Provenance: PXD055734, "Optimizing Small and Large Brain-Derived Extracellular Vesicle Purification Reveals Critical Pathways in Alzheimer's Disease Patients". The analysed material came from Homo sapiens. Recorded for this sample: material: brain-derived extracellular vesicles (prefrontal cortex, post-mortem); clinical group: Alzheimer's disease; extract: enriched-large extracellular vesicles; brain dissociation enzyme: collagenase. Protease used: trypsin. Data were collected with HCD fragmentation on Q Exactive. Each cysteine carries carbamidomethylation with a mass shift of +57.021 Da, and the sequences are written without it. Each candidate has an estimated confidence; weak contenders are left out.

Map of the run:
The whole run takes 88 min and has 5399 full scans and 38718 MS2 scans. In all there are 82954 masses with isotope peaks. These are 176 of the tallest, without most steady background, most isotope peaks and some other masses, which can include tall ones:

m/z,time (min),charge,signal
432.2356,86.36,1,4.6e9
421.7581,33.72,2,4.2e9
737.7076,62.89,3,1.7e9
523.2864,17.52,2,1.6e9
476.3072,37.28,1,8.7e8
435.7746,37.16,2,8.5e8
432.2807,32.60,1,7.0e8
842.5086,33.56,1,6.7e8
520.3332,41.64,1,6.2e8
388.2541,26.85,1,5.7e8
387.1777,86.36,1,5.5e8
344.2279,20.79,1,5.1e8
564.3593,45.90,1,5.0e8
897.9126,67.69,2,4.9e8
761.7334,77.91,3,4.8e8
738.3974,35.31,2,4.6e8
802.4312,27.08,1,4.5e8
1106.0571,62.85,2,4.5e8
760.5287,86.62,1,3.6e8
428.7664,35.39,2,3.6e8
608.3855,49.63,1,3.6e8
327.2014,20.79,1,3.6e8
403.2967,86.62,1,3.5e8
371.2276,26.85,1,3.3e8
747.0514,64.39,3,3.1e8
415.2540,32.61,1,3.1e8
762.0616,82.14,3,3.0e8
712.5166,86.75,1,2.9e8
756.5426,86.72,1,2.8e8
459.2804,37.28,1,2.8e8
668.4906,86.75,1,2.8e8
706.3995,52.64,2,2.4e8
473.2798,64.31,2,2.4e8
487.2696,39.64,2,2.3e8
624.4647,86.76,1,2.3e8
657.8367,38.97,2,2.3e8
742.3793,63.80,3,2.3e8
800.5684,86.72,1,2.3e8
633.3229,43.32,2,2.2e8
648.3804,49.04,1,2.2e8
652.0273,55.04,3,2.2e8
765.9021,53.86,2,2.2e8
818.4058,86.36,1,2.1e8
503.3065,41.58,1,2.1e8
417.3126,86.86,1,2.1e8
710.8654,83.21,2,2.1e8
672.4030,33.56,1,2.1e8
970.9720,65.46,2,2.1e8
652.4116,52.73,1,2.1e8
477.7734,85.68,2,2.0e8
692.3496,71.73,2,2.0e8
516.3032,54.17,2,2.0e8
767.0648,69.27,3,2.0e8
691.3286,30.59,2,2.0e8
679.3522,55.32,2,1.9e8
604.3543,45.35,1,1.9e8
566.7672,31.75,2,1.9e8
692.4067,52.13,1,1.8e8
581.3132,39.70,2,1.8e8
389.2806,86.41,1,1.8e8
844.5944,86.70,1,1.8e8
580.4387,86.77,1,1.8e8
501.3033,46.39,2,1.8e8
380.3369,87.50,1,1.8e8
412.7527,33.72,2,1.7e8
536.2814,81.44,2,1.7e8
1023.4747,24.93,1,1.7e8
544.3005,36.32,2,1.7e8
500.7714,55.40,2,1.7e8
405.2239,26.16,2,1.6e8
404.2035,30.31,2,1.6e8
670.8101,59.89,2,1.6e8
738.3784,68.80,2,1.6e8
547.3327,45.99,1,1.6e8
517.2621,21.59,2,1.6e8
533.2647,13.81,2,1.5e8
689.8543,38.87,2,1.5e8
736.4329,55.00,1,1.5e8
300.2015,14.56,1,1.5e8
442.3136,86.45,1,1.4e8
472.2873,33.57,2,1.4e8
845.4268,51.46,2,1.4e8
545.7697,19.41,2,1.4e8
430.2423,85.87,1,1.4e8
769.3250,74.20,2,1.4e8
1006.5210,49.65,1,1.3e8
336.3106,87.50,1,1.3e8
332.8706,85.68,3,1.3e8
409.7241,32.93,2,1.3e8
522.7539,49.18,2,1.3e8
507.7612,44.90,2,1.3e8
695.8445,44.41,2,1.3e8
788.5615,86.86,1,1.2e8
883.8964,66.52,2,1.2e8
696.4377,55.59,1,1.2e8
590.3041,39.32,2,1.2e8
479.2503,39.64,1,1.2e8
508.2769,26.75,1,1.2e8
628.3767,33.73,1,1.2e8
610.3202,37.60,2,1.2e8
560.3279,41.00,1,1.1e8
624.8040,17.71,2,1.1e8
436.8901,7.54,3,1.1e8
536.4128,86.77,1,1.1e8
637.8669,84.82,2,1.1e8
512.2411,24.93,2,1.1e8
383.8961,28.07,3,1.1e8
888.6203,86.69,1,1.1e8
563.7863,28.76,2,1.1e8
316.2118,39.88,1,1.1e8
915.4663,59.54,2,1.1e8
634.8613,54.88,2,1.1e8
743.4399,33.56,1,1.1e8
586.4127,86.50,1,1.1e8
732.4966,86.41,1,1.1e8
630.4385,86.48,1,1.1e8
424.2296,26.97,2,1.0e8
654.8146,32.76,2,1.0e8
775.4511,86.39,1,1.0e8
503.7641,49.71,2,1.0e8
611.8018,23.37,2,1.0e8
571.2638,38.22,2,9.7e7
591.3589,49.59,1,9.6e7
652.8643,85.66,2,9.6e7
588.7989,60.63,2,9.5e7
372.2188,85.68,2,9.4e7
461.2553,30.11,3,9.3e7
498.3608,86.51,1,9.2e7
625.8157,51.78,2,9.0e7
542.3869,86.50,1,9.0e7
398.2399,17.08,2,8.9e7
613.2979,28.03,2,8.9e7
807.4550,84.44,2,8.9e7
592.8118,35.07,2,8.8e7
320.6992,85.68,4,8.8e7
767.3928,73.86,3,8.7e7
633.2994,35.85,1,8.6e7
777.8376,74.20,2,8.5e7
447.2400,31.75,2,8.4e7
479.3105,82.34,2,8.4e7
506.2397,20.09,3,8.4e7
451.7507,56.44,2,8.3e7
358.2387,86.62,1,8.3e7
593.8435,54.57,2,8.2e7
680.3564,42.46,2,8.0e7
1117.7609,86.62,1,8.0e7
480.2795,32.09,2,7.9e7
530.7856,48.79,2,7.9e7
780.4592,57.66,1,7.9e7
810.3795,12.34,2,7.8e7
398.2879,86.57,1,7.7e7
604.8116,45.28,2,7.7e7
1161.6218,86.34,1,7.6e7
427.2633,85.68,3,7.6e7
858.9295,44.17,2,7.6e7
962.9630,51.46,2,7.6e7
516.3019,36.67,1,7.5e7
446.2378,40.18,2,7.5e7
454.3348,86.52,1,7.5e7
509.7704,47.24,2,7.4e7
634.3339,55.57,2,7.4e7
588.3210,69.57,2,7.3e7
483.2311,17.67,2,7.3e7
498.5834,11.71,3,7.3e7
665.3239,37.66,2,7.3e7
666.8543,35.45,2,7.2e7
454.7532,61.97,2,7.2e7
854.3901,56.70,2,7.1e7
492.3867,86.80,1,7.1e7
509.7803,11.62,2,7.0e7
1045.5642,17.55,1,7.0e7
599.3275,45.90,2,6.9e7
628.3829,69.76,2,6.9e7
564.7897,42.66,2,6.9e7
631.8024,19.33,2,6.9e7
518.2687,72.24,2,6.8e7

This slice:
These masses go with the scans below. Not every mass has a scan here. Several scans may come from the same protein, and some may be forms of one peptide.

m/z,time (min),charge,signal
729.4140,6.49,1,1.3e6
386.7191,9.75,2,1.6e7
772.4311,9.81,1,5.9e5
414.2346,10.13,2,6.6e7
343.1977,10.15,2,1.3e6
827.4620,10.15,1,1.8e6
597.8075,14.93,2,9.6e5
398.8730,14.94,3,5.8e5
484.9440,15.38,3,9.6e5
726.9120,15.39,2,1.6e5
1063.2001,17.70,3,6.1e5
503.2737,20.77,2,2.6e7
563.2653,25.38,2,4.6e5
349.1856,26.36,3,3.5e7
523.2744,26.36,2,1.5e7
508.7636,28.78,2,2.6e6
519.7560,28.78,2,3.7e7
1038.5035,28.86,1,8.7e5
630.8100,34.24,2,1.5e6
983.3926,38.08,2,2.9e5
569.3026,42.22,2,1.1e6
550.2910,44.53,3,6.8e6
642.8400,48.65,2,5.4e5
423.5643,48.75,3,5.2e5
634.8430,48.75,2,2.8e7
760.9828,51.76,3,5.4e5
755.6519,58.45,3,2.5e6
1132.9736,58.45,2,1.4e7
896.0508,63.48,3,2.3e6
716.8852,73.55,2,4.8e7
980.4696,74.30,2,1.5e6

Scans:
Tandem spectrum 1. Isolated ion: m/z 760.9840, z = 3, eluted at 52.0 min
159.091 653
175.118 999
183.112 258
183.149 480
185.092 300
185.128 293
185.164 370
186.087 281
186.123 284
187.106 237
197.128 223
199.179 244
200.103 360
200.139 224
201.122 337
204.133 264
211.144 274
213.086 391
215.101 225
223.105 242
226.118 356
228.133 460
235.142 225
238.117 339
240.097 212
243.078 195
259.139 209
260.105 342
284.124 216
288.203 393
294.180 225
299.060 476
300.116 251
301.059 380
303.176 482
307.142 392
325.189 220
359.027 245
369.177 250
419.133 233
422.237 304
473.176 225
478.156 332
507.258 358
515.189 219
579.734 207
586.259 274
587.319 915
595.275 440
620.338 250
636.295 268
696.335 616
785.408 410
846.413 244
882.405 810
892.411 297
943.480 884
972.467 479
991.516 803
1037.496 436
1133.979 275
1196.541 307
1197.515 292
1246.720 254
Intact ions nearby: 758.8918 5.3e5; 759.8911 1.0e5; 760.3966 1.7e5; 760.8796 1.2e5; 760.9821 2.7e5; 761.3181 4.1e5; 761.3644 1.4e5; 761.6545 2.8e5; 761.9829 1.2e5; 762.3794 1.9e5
Candidate: TM[Oxidation]NDLEDSYGQEWTYEQR
Conf.: 90%
Source protein: Sodium/potassium-transporting ATPase subunit alpha-2 (ATP1A2, P50993)
Fragment assignments:
175.118  y1
303.176  y2
595.275  y4
696.335  y5
882.405  y6
1196.541  y9
478.156  b4
185.092  b2-CH4SO
159.091  imm. W

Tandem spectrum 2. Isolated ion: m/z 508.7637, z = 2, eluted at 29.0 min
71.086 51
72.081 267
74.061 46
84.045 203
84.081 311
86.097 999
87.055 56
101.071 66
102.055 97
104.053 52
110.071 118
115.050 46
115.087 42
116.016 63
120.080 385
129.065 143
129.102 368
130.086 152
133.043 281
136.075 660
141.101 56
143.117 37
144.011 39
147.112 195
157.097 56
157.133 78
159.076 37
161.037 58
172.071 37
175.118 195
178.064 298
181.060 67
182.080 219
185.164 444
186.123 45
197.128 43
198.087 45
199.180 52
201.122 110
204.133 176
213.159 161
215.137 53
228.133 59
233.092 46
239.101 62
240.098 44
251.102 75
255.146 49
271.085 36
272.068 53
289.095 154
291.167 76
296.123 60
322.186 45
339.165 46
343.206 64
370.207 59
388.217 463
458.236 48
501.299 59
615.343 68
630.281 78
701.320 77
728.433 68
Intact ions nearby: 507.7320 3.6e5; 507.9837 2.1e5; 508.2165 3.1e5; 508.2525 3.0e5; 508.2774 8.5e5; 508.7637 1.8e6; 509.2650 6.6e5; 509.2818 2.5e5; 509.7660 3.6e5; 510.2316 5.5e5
Candidate: CQLNLPSGK
Conf.: 99%
Source protein: Sodium/potassium-transporting ATPase subunit alpha-2 (ATP1A2, P50993)
Fragment assignments:
147.112  y1
204.133  y2
291.167  y3
388.217  y4
501.299  y5
615.343  y6
728.433  y7
289.095  b2
129.102  y1-H2O
130.086  y1-NH3
186.123  y2-H2O
370.207  y4-H2O
271.085  b2-H2O
272.068  b2-NH3
133.043  a1
84.045  imm. Q-NH3
84.081  imm. K-NH3
86.097  imm. L/I
87.055  imm. N
101.071  imm. Q

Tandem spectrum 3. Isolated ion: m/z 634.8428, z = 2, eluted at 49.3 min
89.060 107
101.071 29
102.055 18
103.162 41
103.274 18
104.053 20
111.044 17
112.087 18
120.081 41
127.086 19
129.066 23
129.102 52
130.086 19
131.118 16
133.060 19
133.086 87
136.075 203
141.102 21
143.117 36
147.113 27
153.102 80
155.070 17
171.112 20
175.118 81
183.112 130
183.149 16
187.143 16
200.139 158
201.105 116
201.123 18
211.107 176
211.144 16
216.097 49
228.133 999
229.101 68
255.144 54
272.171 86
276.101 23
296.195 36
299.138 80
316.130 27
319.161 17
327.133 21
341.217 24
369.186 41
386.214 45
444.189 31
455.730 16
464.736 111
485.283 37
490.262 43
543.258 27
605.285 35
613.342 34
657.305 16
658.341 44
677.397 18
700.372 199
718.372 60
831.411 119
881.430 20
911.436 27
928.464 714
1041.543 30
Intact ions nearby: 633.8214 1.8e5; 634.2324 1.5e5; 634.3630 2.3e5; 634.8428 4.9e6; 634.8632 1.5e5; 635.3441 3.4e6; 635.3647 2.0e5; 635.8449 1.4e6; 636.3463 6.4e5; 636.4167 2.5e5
Candidate: LNIPMSQVNPR
Conf.: 99%
Source protein: Sodium/potassium-transporting ATPase subunit alpha-2 (ATP1A2, P50993)
Fragment assignments:
175.118  y1
272.171  y2
386.214  y3
485.283  y4
613.342  y5
700.372  y6
831.411  y7
928.464  y8
464.736  y8^2+
1041.543  y9
228.133  b2
341.217  b3
255.144  y2-NH3
369.186  y3-NH3
911.436  y8-NH3
455.730  y8-H2O^2+
211.107  b2-NH3
200.139  a2
183.149  internal IP-CO
201.105  internal PM-CO
211.144  internal IP
216.097  internal SQ
229.101  internal PM
316.130  internal PMS
444.189  internal PMSQ
543.258  internal PMSQV
657.305  internal PMSQVN
101.071  imm. Q
104.053  imm. M
112.087  imm. R-NH3

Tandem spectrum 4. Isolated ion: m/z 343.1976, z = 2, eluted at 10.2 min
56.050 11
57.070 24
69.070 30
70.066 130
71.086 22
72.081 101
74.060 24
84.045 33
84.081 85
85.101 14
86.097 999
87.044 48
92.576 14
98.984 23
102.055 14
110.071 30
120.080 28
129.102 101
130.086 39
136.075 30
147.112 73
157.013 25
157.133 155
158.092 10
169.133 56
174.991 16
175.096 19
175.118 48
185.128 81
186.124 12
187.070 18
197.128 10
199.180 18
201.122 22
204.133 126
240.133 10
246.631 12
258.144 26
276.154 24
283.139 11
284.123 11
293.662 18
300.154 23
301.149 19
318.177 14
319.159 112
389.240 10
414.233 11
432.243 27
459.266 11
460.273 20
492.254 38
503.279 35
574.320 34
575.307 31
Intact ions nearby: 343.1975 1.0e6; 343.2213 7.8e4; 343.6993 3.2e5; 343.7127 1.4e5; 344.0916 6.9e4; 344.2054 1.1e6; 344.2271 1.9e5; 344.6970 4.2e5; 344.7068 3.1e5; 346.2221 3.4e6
Candidate: VPDAVGK
Conf.: 40%
Source protein: Sodium/potassium-transporting ATPase subunit alpha-2 (ATP1A2, P50993) (or a close relative), if the peptide is right
Fragment assignments:
147.112  y1
204.133  y2
293.662  y6^2+
197.128  b2
129.102  y1-H2O
130.086  y1-NH3
186.124  y2-H2O
169.133  a2
70.066  imm. P
72.081  imm. V
84.081  imm. K-NH3

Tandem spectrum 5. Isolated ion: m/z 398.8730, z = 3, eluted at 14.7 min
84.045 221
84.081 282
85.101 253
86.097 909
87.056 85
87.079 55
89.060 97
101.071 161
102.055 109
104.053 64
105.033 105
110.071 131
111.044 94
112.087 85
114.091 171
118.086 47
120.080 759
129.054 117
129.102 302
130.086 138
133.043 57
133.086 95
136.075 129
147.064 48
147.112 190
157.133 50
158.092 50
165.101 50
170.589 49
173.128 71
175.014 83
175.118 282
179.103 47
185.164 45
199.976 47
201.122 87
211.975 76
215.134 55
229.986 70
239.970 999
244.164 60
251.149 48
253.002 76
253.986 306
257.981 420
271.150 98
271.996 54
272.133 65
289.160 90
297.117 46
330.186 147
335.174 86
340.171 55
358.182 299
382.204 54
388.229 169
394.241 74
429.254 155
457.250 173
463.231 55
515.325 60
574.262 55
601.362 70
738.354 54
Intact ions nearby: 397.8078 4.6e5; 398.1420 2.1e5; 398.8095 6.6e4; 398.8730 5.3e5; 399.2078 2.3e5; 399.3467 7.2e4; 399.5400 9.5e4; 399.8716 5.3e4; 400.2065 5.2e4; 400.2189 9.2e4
Candidate: RNSVFQQGMK
Conf.: 99%
Source protein: Sodium/potassium-transporting ATPase subunit alpha-2 (ATP1A2, P50993) (or a close relative)
Fragment assignments:
147.112  y1
335.174  y3
463.231  y4
738.354  y6
271.150  b2
358.182  b3
457.250  b4
129.102  y1-H2O
130.086  y1-NH3
574.262  y5-NH3
340.171  b3-H2O
170.589  b3-H2O^2+
330.186  a3
429.254  a4
84.045  imm. Q-NH3
84.081  imm. K-NH3
87.056  imm. N
101.071  imm. Q
104.053  imm. M
112.087  imm. R-NH3
120.080  imm. F

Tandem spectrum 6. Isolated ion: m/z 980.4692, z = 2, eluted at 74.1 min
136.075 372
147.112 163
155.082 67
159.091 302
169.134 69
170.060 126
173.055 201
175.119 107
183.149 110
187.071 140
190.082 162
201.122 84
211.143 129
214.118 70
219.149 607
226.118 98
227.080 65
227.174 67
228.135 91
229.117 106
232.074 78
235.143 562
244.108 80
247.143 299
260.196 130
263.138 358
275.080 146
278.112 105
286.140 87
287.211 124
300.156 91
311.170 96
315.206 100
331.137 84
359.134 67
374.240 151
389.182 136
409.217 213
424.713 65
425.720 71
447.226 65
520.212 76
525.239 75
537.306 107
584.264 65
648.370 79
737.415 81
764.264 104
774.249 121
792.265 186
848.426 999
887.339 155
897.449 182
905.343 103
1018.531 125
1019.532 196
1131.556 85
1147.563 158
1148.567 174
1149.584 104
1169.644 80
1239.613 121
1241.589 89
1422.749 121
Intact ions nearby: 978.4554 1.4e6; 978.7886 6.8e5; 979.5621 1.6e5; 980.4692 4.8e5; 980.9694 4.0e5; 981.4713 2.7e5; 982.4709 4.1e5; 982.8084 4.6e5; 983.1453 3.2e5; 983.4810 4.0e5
Candidate: YVACGGLDNICSIYNLK
Conf.: 99%
Source protein: Guanine nucleotide-binding protein G(I)/G(S)/G(T) subunit beta-1 (GNB1, P62873) (or a close relative)
Fragment assignments:
147.112  y1
260.196  y2
374.240  y3
537.306  y4
737.415  y6
897.449  y7
1239.613  y10
263.138  b2
235.143  a2
228.135  internal GGL
275.080  internal CGG
286.140  internal GLD
136.075  imm. Y

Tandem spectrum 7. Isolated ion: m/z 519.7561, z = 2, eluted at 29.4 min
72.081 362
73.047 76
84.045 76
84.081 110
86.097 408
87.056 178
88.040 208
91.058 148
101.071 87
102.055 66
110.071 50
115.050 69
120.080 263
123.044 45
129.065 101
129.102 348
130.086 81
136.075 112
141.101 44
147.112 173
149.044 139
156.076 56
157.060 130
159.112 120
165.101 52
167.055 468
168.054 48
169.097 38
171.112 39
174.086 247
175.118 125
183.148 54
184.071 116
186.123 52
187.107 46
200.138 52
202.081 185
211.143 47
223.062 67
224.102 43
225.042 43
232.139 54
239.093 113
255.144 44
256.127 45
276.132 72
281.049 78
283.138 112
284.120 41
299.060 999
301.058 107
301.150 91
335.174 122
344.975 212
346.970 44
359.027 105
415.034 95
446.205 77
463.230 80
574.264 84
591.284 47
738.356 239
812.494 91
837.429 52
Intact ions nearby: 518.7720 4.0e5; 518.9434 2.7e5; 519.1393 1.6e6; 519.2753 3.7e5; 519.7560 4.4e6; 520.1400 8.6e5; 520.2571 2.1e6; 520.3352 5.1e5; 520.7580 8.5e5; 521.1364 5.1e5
Against scan 5, the neutral mass is about 156.10 Da lighter. Shared peaks include scan 5's y1, y3, y4 and y6. Shifted by that mass: scan 5's b3 to 202.081 (b2 here), b4 to 301.150 (b3 here).
Candidate: NSVFQQGMK
Conf.: 99%
Source protein: Sodium/potassium-transporting ATPase subunit alpha-2 (ATP1A2, P50993) (or a close relative)
Fragment assignments:
147.112  y1
335.174  y3
463.230  y4
591.284  y5
738.356  y6
837.429  y7
202.081  b2
301.150  b3
129.102  y1-H2O
130.086  y1-NH3
446.205  y4-NH3
574.264  y5-NH3
184.071  b2-H2O
283.138  b3-H2O
284.120  b3-NH3
87.056  a1
174.086  a2
72.081  imm. V
84.045  imm. Q-NH3
84.081  imm. K-NH3
101.071  imm. Q
120.080  imm. F

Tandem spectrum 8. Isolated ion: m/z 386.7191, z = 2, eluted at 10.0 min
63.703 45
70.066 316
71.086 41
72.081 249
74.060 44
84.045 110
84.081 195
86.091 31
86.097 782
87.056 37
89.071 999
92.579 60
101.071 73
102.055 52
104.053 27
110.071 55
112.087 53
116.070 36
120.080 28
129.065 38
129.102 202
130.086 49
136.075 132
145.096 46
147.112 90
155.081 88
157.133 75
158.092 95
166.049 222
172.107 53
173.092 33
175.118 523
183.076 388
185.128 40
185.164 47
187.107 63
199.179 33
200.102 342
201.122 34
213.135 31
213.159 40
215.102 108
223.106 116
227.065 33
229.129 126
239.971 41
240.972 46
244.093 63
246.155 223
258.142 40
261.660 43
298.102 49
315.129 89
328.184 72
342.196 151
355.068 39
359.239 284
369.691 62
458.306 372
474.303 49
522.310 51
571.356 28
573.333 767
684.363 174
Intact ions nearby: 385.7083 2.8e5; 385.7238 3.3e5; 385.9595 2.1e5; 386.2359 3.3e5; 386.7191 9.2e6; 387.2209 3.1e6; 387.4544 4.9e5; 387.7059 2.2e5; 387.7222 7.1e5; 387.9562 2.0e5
Candidate: AQDVLAR
Conf.: 99%
Source protein: Sodium/potassium-transporting ATPase subunit alpha-2 (ATP1A2, P50993)
Fragment assignments:
175.118  y1
246.155  y2
359.239  y3
458.306  y4
573.333  y5
200.102  b2
315.129  b3
158.092  y1-NH3
229.129  y2-NH3
684.363  y6-NH3
342.196  y6-H2O^2+
183.076  b2-NH3
298.102  b3-NH3
172.107  a2
157.133  internal LA-CO
185.128  internal LA
185.164  internal VL-CO
187.107  internal DV-CO
213.159  internal VL
215.102  internal DV
244.093  internal QD
328.184  internal DVL
72.081  imm. V
84.045  imm. Q-NH3
86.097  imm. L/I
101.071  imm. Q
112.087  imm. R-NH3

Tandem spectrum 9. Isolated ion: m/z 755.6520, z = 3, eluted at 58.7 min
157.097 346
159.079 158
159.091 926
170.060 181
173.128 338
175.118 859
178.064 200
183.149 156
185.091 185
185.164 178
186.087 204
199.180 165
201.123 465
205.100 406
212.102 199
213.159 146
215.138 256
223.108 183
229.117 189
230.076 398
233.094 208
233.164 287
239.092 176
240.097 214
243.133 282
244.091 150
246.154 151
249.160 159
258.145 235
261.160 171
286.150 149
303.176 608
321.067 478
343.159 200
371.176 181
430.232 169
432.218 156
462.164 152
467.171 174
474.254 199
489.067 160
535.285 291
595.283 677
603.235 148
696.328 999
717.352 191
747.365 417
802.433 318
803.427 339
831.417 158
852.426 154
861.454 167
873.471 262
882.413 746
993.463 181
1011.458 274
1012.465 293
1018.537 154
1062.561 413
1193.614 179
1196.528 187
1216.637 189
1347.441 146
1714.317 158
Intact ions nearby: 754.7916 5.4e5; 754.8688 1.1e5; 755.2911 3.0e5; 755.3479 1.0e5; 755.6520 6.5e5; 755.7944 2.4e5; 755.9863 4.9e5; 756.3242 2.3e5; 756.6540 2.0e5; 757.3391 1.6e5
Compared with scan 1, the neutral mass is about 16.00 Da lighter. The peaks in common include that scan's y1, y2, y4, y5, y6 and y9. Moved by the same mass: that scan's b4 to 462.164.
Candidate: TMNDLEDSYGQEWTYEQR
Conf.: 99%
Source protein: Sodium/potassium-transporting ATPase subunit alpha-2 (ATP1A2, P50993)
Fragment assignments:
175.118  y1
303.176  y2
432.218  y3
595.283  y4
696.328  y5
882.413  y6
1011.458  y7
1196.528  y9
233.094  b2
462.164  b4
286.150  y2-NH3
205.100  a2
343.159  internal NDL
159.091  imm. W
1012.465  y7 iso1

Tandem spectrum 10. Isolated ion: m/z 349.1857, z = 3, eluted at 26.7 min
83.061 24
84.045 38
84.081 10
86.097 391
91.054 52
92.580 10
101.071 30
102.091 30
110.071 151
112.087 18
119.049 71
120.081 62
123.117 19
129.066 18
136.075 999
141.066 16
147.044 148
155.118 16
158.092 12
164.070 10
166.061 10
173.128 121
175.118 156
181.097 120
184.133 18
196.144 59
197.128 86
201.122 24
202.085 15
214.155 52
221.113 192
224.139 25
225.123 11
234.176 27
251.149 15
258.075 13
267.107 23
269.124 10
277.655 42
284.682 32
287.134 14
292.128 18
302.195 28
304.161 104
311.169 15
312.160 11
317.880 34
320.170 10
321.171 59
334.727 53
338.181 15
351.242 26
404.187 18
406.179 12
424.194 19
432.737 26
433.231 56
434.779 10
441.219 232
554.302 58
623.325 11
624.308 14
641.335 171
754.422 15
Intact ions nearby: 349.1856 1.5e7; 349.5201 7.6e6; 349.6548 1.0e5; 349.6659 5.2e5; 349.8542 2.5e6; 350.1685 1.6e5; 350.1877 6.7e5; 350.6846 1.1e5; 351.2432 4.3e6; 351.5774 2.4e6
Candidate: YQLSIHER
Conf.: 99%
Source protein: Sodium/potassium-transporting ATPase subunit alpha-2 (ATP1A2, P50993)
Fragment assignments:
175.118  y1
304.161  y2
441.219  y3
221.113  y3^2+
554.302  y4
277.655  y4^2+
641.335  y5
321.171  y5^2+
754.422  y6
292.128  b2
158.092  y1-NH3
287.134  y2-NH3
424.194  y3-NH3
623.325  y5-H2O
624.308  y5-NH3
432.737  y7-H2O^2+
433.231  y7-NH3^2+
173.128  internal LS-CO
201.122  internal LS
251.149  internal IH
267.107  internal HE
320.170  internal SIH-H2O
338.181  internal SIH
84.045  imm. E-H2O
86.097  imm. L/I
101.071  imm. Q
110.071  imm. H
112.087  imm. R-NH3
136.075  imm. Y

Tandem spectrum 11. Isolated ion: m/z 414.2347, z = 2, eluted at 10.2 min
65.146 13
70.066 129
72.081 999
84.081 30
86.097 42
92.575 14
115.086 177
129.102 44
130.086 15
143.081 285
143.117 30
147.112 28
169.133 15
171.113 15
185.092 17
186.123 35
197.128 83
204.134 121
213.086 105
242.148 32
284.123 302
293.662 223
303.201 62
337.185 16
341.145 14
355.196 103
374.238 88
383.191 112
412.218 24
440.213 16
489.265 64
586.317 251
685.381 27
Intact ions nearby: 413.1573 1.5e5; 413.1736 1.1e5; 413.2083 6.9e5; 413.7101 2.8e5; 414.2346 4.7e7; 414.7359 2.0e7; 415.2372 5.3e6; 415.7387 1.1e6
Candidate: AAVPDAVGK
Conf.: 99%
Source protein: Sodium/potassium-transporting ATPase subunit alpha-2 (ATP1A2, P50993) (or a close relative)
Fragment assignments:
147.112  y1
204.134  y2
303.201  y3
374.238  y4
489.265  y5
586.317  y6
293.662  y6^2+
685.381  y7
143.081  b2
242.148  b3
129.102  y1-H2O
130.086  y1-NH3
186.123  y2-H2O
115.086  a2
143.117  internal AV-CO
169.133  internal VP-CO
171.113  internal AV
185.092  internal PD-CO
197.128  internal VP
213.086  internal PD
284.123  internal PDA
383.191  internal AVPD
440.213  internal PDAVG
70.066  imm. P
72.081  imm. V
84.081  imm. K-NH3

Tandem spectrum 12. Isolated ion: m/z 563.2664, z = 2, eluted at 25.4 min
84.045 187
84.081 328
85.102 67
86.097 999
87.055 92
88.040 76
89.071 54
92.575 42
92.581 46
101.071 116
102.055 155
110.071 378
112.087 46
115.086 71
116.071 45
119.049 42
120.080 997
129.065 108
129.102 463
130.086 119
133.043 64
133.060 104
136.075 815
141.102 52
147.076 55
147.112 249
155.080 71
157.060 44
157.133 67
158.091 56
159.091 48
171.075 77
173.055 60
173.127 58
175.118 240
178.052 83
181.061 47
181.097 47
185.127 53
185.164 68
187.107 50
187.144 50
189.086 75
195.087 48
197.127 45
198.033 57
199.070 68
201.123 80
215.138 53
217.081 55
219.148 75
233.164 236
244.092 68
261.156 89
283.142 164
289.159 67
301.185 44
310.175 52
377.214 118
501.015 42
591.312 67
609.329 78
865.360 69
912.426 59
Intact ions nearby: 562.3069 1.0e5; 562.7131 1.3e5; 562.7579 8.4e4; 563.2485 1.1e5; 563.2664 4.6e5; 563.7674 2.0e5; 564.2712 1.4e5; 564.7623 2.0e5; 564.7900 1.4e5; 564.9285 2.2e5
Candidate: FIEVECSNK
Conf.: 25%
Source protein: Cytosolic non-specific dipeptidase (CNDP2, Q96KP4), if the peptide is right
Fragment assignments:
147.112  y1
261.156  b2
865.360  b7
129.102  y1-H2O
130.086  y1-NH3
233.164  a2
84.045  imm. E-H2O
84.081  imm. K-NH3
86.097  imm. L/I
87.055  imm. N
102.055  imm. E
120.080  imm. F
133.043  imm. C(cam)

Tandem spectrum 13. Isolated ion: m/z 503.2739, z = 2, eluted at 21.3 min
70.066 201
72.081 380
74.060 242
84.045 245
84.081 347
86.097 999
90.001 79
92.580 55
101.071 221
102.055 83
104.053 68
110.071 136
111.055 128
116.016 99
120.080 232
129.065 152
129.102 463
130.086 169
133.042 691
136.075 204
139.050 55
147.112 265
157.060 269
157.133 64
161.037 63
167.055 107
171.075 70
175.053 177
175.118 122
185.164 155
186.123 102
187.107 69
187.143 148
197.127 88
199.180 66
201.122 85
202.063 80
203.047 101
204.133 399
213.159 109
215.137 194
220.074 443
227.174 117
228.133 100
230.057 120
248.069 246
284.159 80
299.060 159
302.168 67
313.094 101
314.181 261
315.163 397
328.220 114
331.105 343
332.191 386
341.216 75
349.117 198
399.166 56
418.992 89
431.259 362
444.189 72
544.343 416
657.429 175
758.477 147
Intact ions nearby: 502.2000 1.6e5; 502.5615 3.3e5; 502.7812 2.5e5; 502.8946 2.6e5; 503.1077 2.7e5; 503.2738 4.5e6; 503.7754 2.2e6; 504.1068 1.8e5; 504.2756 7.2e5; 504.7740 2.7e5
Candidate: CSTILVQGK
Conf.: 99%
Source protein: Sodium/potassium-transporting ATPase subunit alpha-2 (ATP1A2, P50993)
Fragment assignments:
147.112  y1
204.133  y2
332.191  y3
431.259  y4
544.343  y5
657.429  y6
758.477  y7
248.069  b2
349.117  b3
129.102  y1-H2O
130.086  y1-NH3
186.123  y2-H2O
187.107  y2-NH3
314.181  y3-H2O
315.163  y3-NH3
230.057  b2-H2O
331.105  b3-H2O
444.189  b4-H2O
133.042  a1
220.074  a2
185.164  internal LV-CO
187.143  internal TI-CO
197.127  internal TI-H2O
199.180  internal IL-CO
213.159  internal LV
215.137  internal TI
227.174  internal IL
228.133  internal VQ
284.159  internal STI-H2O
302.168  internal STI
328.220  internal TIL
341.216  internal LVQ
72.081  imm. V
74.060  imm. T
84.045  imm. Q-NH3
84.081  imm. K-NH3
86.097  imm. L/I
101.071  imm. Q

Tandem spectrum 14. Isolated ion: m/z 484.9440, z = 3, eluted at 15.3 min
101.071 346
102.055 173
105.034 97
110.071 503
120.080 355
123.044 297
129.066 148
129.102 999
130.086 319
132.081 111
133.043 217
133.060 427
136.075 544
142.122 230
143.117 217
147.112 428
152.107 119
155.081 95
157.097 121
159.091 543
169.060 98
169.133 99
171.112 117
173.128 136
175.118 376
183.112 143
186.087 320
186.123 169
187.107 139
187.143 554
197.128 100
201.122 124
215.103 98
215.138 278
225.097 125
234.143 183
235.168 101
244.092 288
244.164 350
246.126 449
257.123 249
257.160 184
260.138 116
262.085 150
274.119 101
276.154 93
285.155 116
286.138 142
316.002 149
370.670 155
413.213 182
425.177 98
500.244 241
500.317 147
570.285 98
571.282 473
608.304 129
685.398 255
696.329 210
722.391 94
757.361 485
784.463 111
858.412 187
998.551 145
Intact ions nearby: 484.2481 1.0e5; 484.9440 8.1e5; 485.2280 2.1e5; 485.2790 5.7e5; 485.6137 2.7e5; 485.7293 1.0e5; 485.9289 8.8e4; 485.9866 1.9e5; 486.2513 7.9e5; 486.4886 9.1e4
Candidate: VGQAVDVVGQAGKPK
Conf.: 99%
Source protein: 26S proteasome non-ATPase regulatory subunit 2 (PSMD2, Q13200)
Fragment assignments:
147.112  y1
244.164  y2
500.317  y5
685.398  y7
784.463  y8
998.551  y10
157.097  b2
285.155  b3
570.285  b6
130.086  y1-NH3
129.102  a2
257.160  a3
257.123  internal GQA
286.138  internal AVD
101.071  imm. Q

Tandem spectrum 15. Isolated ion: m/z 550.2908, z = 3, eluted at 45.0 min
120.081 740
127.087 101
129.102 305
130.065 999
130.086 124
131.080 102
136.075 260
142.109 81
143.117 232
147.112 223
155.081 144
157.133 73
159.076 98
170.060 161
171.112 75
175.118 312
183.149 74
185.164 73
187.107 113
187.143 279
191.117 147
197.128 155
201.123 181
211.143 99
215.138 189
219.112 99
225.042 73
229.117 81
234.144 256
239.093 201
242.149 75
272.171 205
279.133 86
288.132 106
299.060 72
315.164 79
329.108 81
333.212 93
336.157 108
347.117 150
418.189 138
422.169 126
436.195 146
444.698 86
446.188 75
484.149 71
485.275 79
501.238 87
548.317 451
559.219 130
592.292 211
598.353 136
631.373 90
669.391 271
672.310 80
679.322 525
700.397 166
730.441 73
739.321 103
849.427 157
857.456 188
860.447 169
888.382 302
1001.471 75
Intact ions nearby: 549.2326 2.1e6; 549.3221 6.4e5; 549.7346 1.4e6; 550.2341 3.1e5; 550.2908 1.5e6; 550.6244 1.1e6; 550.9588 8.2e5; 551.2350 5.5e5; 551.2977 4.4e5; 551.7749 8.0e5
Candidate: KADIGIAMGISGSDVSK
Conf.: 99%
Source protein: Sodium/potassium-transporting ATPase subunit alpha-2 (ATP1A2, P50993) (or a close relative)
Fragment assignments:
147.112  y1
234.144  y2
333.212  y3
592.292  y6
679.322  y7
849.427  y9
315.164  b3
485.275  b5
598.353  b6
669.391  b7
857.456  b9
129.102  y1-H2O
130.086  y1-NH3
242.149  internal GIA
347.117  internal SGSD

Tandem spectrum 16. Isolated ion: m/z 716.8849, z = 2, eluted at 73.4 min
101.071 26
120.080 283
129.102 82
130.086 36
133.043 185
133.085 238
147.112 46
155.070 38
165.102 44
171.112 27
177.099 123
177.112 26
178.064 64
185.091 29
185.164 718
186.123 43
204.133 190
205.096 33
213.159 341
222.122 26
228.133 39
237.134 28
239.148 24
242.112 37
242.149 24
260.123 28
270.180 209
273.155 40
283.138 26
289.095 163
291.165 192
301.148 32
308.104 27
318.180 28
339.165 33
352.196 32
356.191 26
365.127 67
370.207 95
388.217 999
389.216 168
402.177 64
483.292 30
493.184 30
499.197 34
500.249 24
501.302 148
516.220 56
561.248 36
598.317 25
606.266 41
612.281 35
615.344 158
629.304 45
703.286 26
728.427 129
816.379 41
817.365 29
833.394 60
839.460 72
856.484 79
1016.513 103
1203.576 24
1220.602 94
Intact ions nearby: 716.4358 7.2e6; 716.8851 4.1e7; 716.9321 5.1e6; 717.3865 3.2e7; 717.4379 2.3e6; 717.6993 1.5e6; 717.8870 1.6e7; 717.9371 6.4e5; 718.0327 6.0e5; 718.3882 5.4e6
Against scan 2, this peptide measures about 416.24 Da heavier. Shared peaks include that scan's y1, y2, y3, y4, y5, y6 and y7.
Candidate: VLGFCQLNLPSGK
Conf.: 99%
Source protein: Sodium/potassium-transporting ATPase subunit alpha-2 (ATP1A2, P50993)
Fragment assignments:
147.112  y1
204.133  y2
291.165  y3
388.217  y4
501.302  y5
615.344  y6
728.427  y7
856.484  y8
1016.513  y9
1220.602  y11
213.159  b2
270.180  b3
129.102  y1-H2O
130.086  y1-NH3
186.123  y2-H2O
273.155  y3-H2O
370.207  y4-H2O
483.292  y5-H2O
598.317  y6-NH3
839.460  y8-NH3
500.249  y9-NH3^2+
1203.576  y11-NH3
185.164  a2
171.112  internal LG
177.099  internal GF-CO
185.091  internal PS
205.096  internal GF
228.133  internal LN
242.112  internal PSG
242.149  internal QL
289.095  internal CQ
308.104  internal FC
318.180  internal LGF
356.191  internal QLN
365.127  internal GFC
402.177  internal CQL
493.184  internal GFCQ
516.220  internal CQLN
101.071  imm. Q
120.080  imm. F
133.043  imm. C(cam)

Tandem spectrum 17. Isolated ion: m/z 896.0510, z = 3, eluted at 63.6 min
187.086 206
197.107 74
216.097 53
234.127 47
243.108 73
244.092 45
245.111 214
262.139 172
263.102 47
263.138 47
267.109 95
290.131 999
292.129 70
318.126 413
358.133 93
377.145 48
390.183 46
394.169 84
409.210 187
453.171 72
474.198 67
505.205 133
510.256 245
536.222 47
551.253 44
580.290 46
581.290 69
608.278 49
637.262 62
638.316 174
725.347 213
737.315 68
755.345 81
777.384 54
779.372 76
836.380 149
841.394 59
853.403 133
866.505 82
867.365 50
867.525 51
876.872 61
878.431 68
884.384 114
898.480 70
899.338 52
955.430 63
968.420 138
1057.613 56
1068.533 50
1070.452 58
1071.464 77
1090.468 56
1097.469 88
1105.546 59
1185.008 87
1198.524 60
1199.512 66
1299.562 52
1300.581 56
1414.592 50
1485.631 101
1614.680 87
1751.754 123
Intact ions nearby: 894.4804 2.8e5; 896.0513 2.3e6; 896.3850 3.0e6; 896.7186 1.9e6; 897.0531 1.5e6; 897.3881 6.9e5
Candidate: MWFDNQIHEADTTEDQSGATFDK
Conf.: 99%
Source protein: Sodium/potassium-transporting ATPase subunit alpha-2 (ATP1A2, P50993)
Fragment assignments:
262.139  y2
409.210  y3
510.256  y4
581.290  y5
638.316  y6
725.347  y7
853.403  y8
968.420  y9
1097.469  y10
1198.524  y11
1299.562  y12
1414.592  y13
1485.631  y14
1614.680  y15
1751.754  y16
1185.008  y21^2+
318.126  b2
245.111  y2-NH3
836.380  y8-NH3
867.365  y16-H2O^2+
290.131  a2
216.097  internal QS
243.108  internal NQ
244.092  internal DQ
263.102  internal FD
267.109  internal HE
358.133  internal DNQ
377.145  internal FDN
453.171  internal HEAD
505.205  internal FDNQ

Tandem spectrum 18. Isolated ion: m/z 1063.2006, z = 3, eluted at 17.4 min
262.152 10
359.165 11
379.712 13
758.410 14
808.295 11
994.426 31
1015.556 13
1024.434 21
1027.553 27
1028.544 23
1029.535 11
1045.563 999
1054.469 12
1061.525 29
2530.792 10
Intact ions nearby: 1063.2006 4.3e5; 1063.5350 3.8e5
Candidate: N[Deamidated]KDHGMLSAAASLGM[Oxidation]ILLWDVDGGLTQIDK isolated at M+1
Conf.: 40%
Competing matches: RSDWLSM[Oxidation]VLRTAGVEEAFGSEVSVRPHR (5%)
Source protein: 26S proteasome non-ATPase regulatory subunit 2 (PSMD2, Q13200), if the peptide is right
Fragment assignments for the leading candidate:
1045.563  y10
1027.553  y10-H2O
1028.544  y10-NH3

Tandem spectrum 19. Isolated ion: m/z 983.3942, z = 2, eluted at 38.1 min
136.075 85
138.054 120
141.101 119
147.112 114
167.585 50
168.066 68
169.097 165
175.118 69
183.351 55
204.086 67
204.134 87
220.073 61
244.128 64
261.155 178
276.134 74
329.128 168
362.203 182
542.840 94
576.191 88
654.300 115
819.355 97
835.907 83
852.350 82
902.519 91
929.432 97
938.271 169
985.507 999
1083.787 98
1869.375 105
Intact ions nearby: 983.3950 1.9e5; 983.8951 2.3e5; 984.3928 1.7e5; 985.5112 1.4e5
Candidate: PACCSCSDVFQYETNK
Conf.: 99%
Source protein: P2X purinoceptor 7 (P2RX7, Q99572)
Fragment assignments:
147.112  y1
261.155  y2
362.203  y3
654.300  y5
929.432  y7
169.097  b2
329.128  b3
576.191  b5
938.271  b8
244.128  y2-NH3
141.101  a2
276.134  internal FQ
136.075  imm. Y

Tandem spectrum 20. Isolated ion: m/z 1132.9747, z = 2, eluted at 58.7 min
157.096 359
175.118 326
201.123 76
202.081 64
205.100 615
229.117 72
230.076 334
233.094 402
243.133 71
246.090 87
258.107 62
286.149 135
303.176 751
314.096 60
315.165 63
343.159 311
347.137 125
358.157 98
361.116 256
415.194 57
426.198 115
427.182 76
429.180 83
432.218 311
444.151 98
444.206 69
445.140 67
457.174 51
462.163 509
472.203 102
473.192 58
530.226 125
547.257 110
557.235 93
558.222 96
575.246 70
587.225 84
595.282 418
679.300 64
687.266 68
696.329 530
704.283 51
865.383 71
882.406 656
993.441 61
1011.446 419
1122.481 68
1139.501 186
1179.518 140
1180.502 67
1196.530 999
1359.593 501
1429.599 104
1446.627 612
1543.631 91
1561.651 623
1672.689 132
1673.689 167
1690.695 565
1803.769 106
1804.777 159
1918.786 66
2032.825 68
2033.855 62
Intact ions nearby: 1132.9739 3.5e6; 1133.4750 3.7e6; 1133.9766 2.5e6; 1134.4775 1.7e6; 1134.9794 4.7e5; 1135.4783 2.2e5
The same neutral mass as scan 9, in a different charge state and at about the same time. The peaks in common include that scan's y1, y2, y3, y4, y5, y6, y7 and y9.
Candidate: TMNDLEDSYGQEWTYEQR
Conf.: 99%
Source protein: Sodium/potassium-transporting ATPase subunit alpha-2 (ATP1A2, P50993)
Fragment assignments:
175.118  y1
303.176  y2
432.218  y3
595.282  y4
696.329  y5
882.406  y6
1011.446  y7
1139.501  y8
1196.530  y9
1359.593  y10
1446.627  y11
1561.651  y12
1690.695  y13
1803.769  y14
1918.786  y15
2032.825  y16
233.094  b2
347.137  b3
462.163  b4
575.246  b5
704.283  b6
286.149  y2-NH3
415.194  y3-NH3
679.300  y5-NH3
865.383  y6-NH3
993.441  y7-H2O
1122.481  y8-NH3
1179.518  y9-NH3
1429.599  y11-NH3
1543.631  y12-H2O
1672.689  y13-H2O
444.151  b4-H2O
445.140  b4-NH3
557.235  b5-H2O
558.222  b5-NH3
687.266  b6-NH3
205.100  a2
201.123  internal DL-CO
202.081  internal ND-CO
229.117  internal DL
230.076  internal ND
243.133  internal LE
246.090  internal MN
258.107  internal QE
343.159  internal NDL
358.157  internal DLE
361.116  internal MND
472.203  internal NDLE
1673.689  y13-H2O iso1
1804.777  y14 iso1

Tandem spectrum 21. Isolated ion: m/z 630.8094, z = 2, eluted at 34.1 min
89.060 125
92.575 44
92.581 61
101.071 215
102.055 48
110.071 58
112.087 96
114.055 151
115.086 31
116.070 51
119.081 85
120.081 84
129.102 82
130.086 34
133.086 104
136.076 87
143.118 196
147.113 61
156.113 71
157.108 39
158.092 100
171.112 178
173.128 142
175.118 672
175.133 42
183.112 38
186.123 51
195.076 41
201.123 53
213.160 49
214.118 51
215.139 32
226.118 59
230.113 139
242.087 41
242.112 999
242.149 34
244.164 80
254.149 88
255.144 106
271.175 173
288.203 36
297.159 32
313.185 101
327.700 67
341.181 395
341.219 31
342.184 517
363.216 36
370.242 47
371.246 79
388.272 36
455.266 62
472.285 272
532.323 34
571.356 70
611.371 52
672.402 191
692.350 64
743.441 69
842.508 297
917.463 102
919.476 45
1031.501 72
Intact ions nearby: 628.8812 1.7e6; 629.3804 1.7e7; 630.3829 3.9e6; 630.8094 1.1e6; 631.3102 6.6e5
Candidate: TQNPQCPIFR
Conf.: 98%
Source protein: P2X purinoceptor 7 (P2RX7, Q99572)
Fragment assignments:
175.118  y1
532.323  y4
692.350  y5
917.463  y7
1031.501  y8
230.113  b2
157.108  y1-H2O
158.092  y1-NH3
101.071  imm. Q
112.087  imm. R-NH3
120.081  imm. F

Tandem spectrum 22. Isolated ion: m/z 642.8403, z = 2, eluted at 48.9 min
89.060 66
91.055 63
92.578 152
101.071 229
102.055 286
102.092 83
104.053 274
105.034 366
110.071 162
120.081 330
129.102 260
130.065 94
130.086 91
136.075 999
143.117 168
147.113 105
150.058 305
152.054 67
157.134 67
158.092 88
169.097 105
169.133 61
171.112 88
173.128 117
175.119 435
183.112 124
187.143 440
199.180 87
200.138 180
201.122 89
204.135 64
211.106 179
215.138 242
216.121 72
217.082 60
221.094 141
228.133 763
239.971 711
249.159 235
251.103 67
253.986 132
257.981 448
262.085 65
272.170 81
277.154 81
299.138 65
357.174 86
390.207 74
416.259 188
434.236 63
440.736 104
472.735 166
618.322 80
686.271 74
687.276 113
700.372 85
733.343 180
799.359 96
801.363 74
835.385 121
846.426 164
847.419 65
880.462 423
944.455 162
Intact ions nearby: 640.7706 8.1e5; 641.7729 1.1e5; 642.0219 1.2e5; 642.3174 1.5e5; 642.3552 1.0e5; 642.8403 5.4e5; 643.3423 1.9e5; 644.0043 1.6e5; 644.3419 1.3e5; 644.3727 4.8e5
Relative to scan 3, the neutral mass is about 15.99 Da heavier. The peaks in common include scan 3's b2, y1, y2 and y6. Moved by the same mass, divided by the ion's charge: scan 3's y7 to 847.419, y8 to 944.455, y8^2+ to 472.735.
Candidate: LNIPM[Oxidation]SQVNPR
Conf.: 99%
Source protein: Sodium/potassium-transporting ATPase subunit alpha-2 (ATP1A2, P50993)
Fragment assignments:
175.119  y1
272.170  y2
700.372  y6
847.419  y7
944.455  y8
472.735  y8^2+
228.133  b2
158.092  y1-NH3
880.462  y8-CH4SO
440.736  y8-CH4SO^2+
211.106  b2-NH3
200.138  a2
101.071  imm. Q
104.053  imm. M

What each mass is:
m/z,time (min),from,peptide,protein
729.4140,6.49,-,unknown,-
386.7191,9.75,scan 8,AQDVLAR,ATP1A2
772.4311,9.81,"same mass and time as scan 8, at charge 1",AQDVLAR,ATP1A2
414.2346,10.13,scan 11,AAVPDAVGK,ATP1A2 (or a close relative)
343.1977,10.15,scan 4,VPDAVGK (only a guess),"ATP1A2 (or a close relative), if the peptide is right"
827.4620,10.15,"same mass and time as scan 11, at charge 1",AAVPDAVGK,ATP1A2 (or a close relative)
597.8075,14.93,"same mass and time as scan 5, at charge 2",RNSVFQQGMK,ATP1A2 (or a close relative)
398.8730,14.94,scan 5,RNSVFQQGMK,ATP1A2 (or a close relative)
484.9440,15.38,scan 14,VGQAVDVVGQAGKPK,PSMD2
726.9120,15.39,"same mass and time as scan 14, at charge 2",VGQAVDVVGQAGKPK,PSMD2
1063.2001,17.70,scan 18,N[Deamidated]KDHGMLSAAASLGM[Oxidation]ILLWDVDGGLTQIDK isolated at M+1 (only a guess),"PSMD2, if the peptide is right"
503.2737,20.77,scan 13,CSTILVQGK,ATP1A2
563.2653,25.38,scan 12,FIEVECSNK (only a guess),"CNDP2, if the peptide is right"
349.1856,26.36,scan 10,YQLSIHER,ATP1A2
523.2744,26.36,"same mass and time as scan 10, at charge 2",YQLSIHER,ATP1A2
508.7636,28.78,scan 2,CQLNLPSGK,ATP1A2
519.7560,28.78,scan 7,NSVFQQGMK,ATP1A2 (or a close relative)
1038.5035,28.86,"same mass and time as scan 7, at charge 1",NSVFQQGMK,ATP1A2 (or a close relative)
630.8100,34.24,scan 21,TQNPQCPIFR,P2RX7
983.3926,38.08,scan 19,PACCSCSDVFQYETNK,P2RX7
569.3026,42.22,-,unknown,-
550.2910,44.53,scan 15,KADIGIAMGISGSDVSK,ATP1A2 (or a close relative)
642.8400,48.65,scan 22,LNIPM[Oxidation]SQVNPR,ATP1A2
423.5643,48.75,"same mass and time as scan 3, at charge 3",LNIPMSQVNPR,ATP1A2
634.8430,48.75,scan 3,LNIPMSQVNPR,ATP1A2
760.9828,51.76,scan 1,TM[Oxidation]NDLEDSYGQEWTYEQR,ATP1A2
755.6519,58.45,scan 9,TMNDLEDSYGQEWTYEQR,ATP1A2
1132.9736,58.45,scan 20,TMNDLEDSYGQEWTYEQR,ATP1A2
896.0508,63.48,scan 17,MWFDNQIHEADTTEDQSGATFDK,ATP1A2
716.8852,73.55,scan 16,VLGFCQLNLPSGK,ATP1A2
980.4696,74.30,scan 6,YVACGGLDNICSIYNLK,GNB1 (or a close relative)

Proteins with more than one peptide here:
- Scans 1, 2, 3, 5, 7, 8, 9, 10, 11, 13, 15, 16, 17, 20 and 22: 12 peptides of Sodium/potassium-transporting ATPase subunit alpha-2 (ATP1A2, P50993). These scans cover residues 66-72, 389-411, 486-493, 515-523, 549-561, 594-602, 645-655, 724-740, 891-908 and 938-947 of its 1020 residues. 4 of the peptides could also come from a close relative. Scan 4 may belong here too.
- Scans 19 and 21: 2 peptides of P2X purinoceptor 7 (P2RX7, Q99572). These scans cover residues 2-17 and 221-230 of its 595 residues.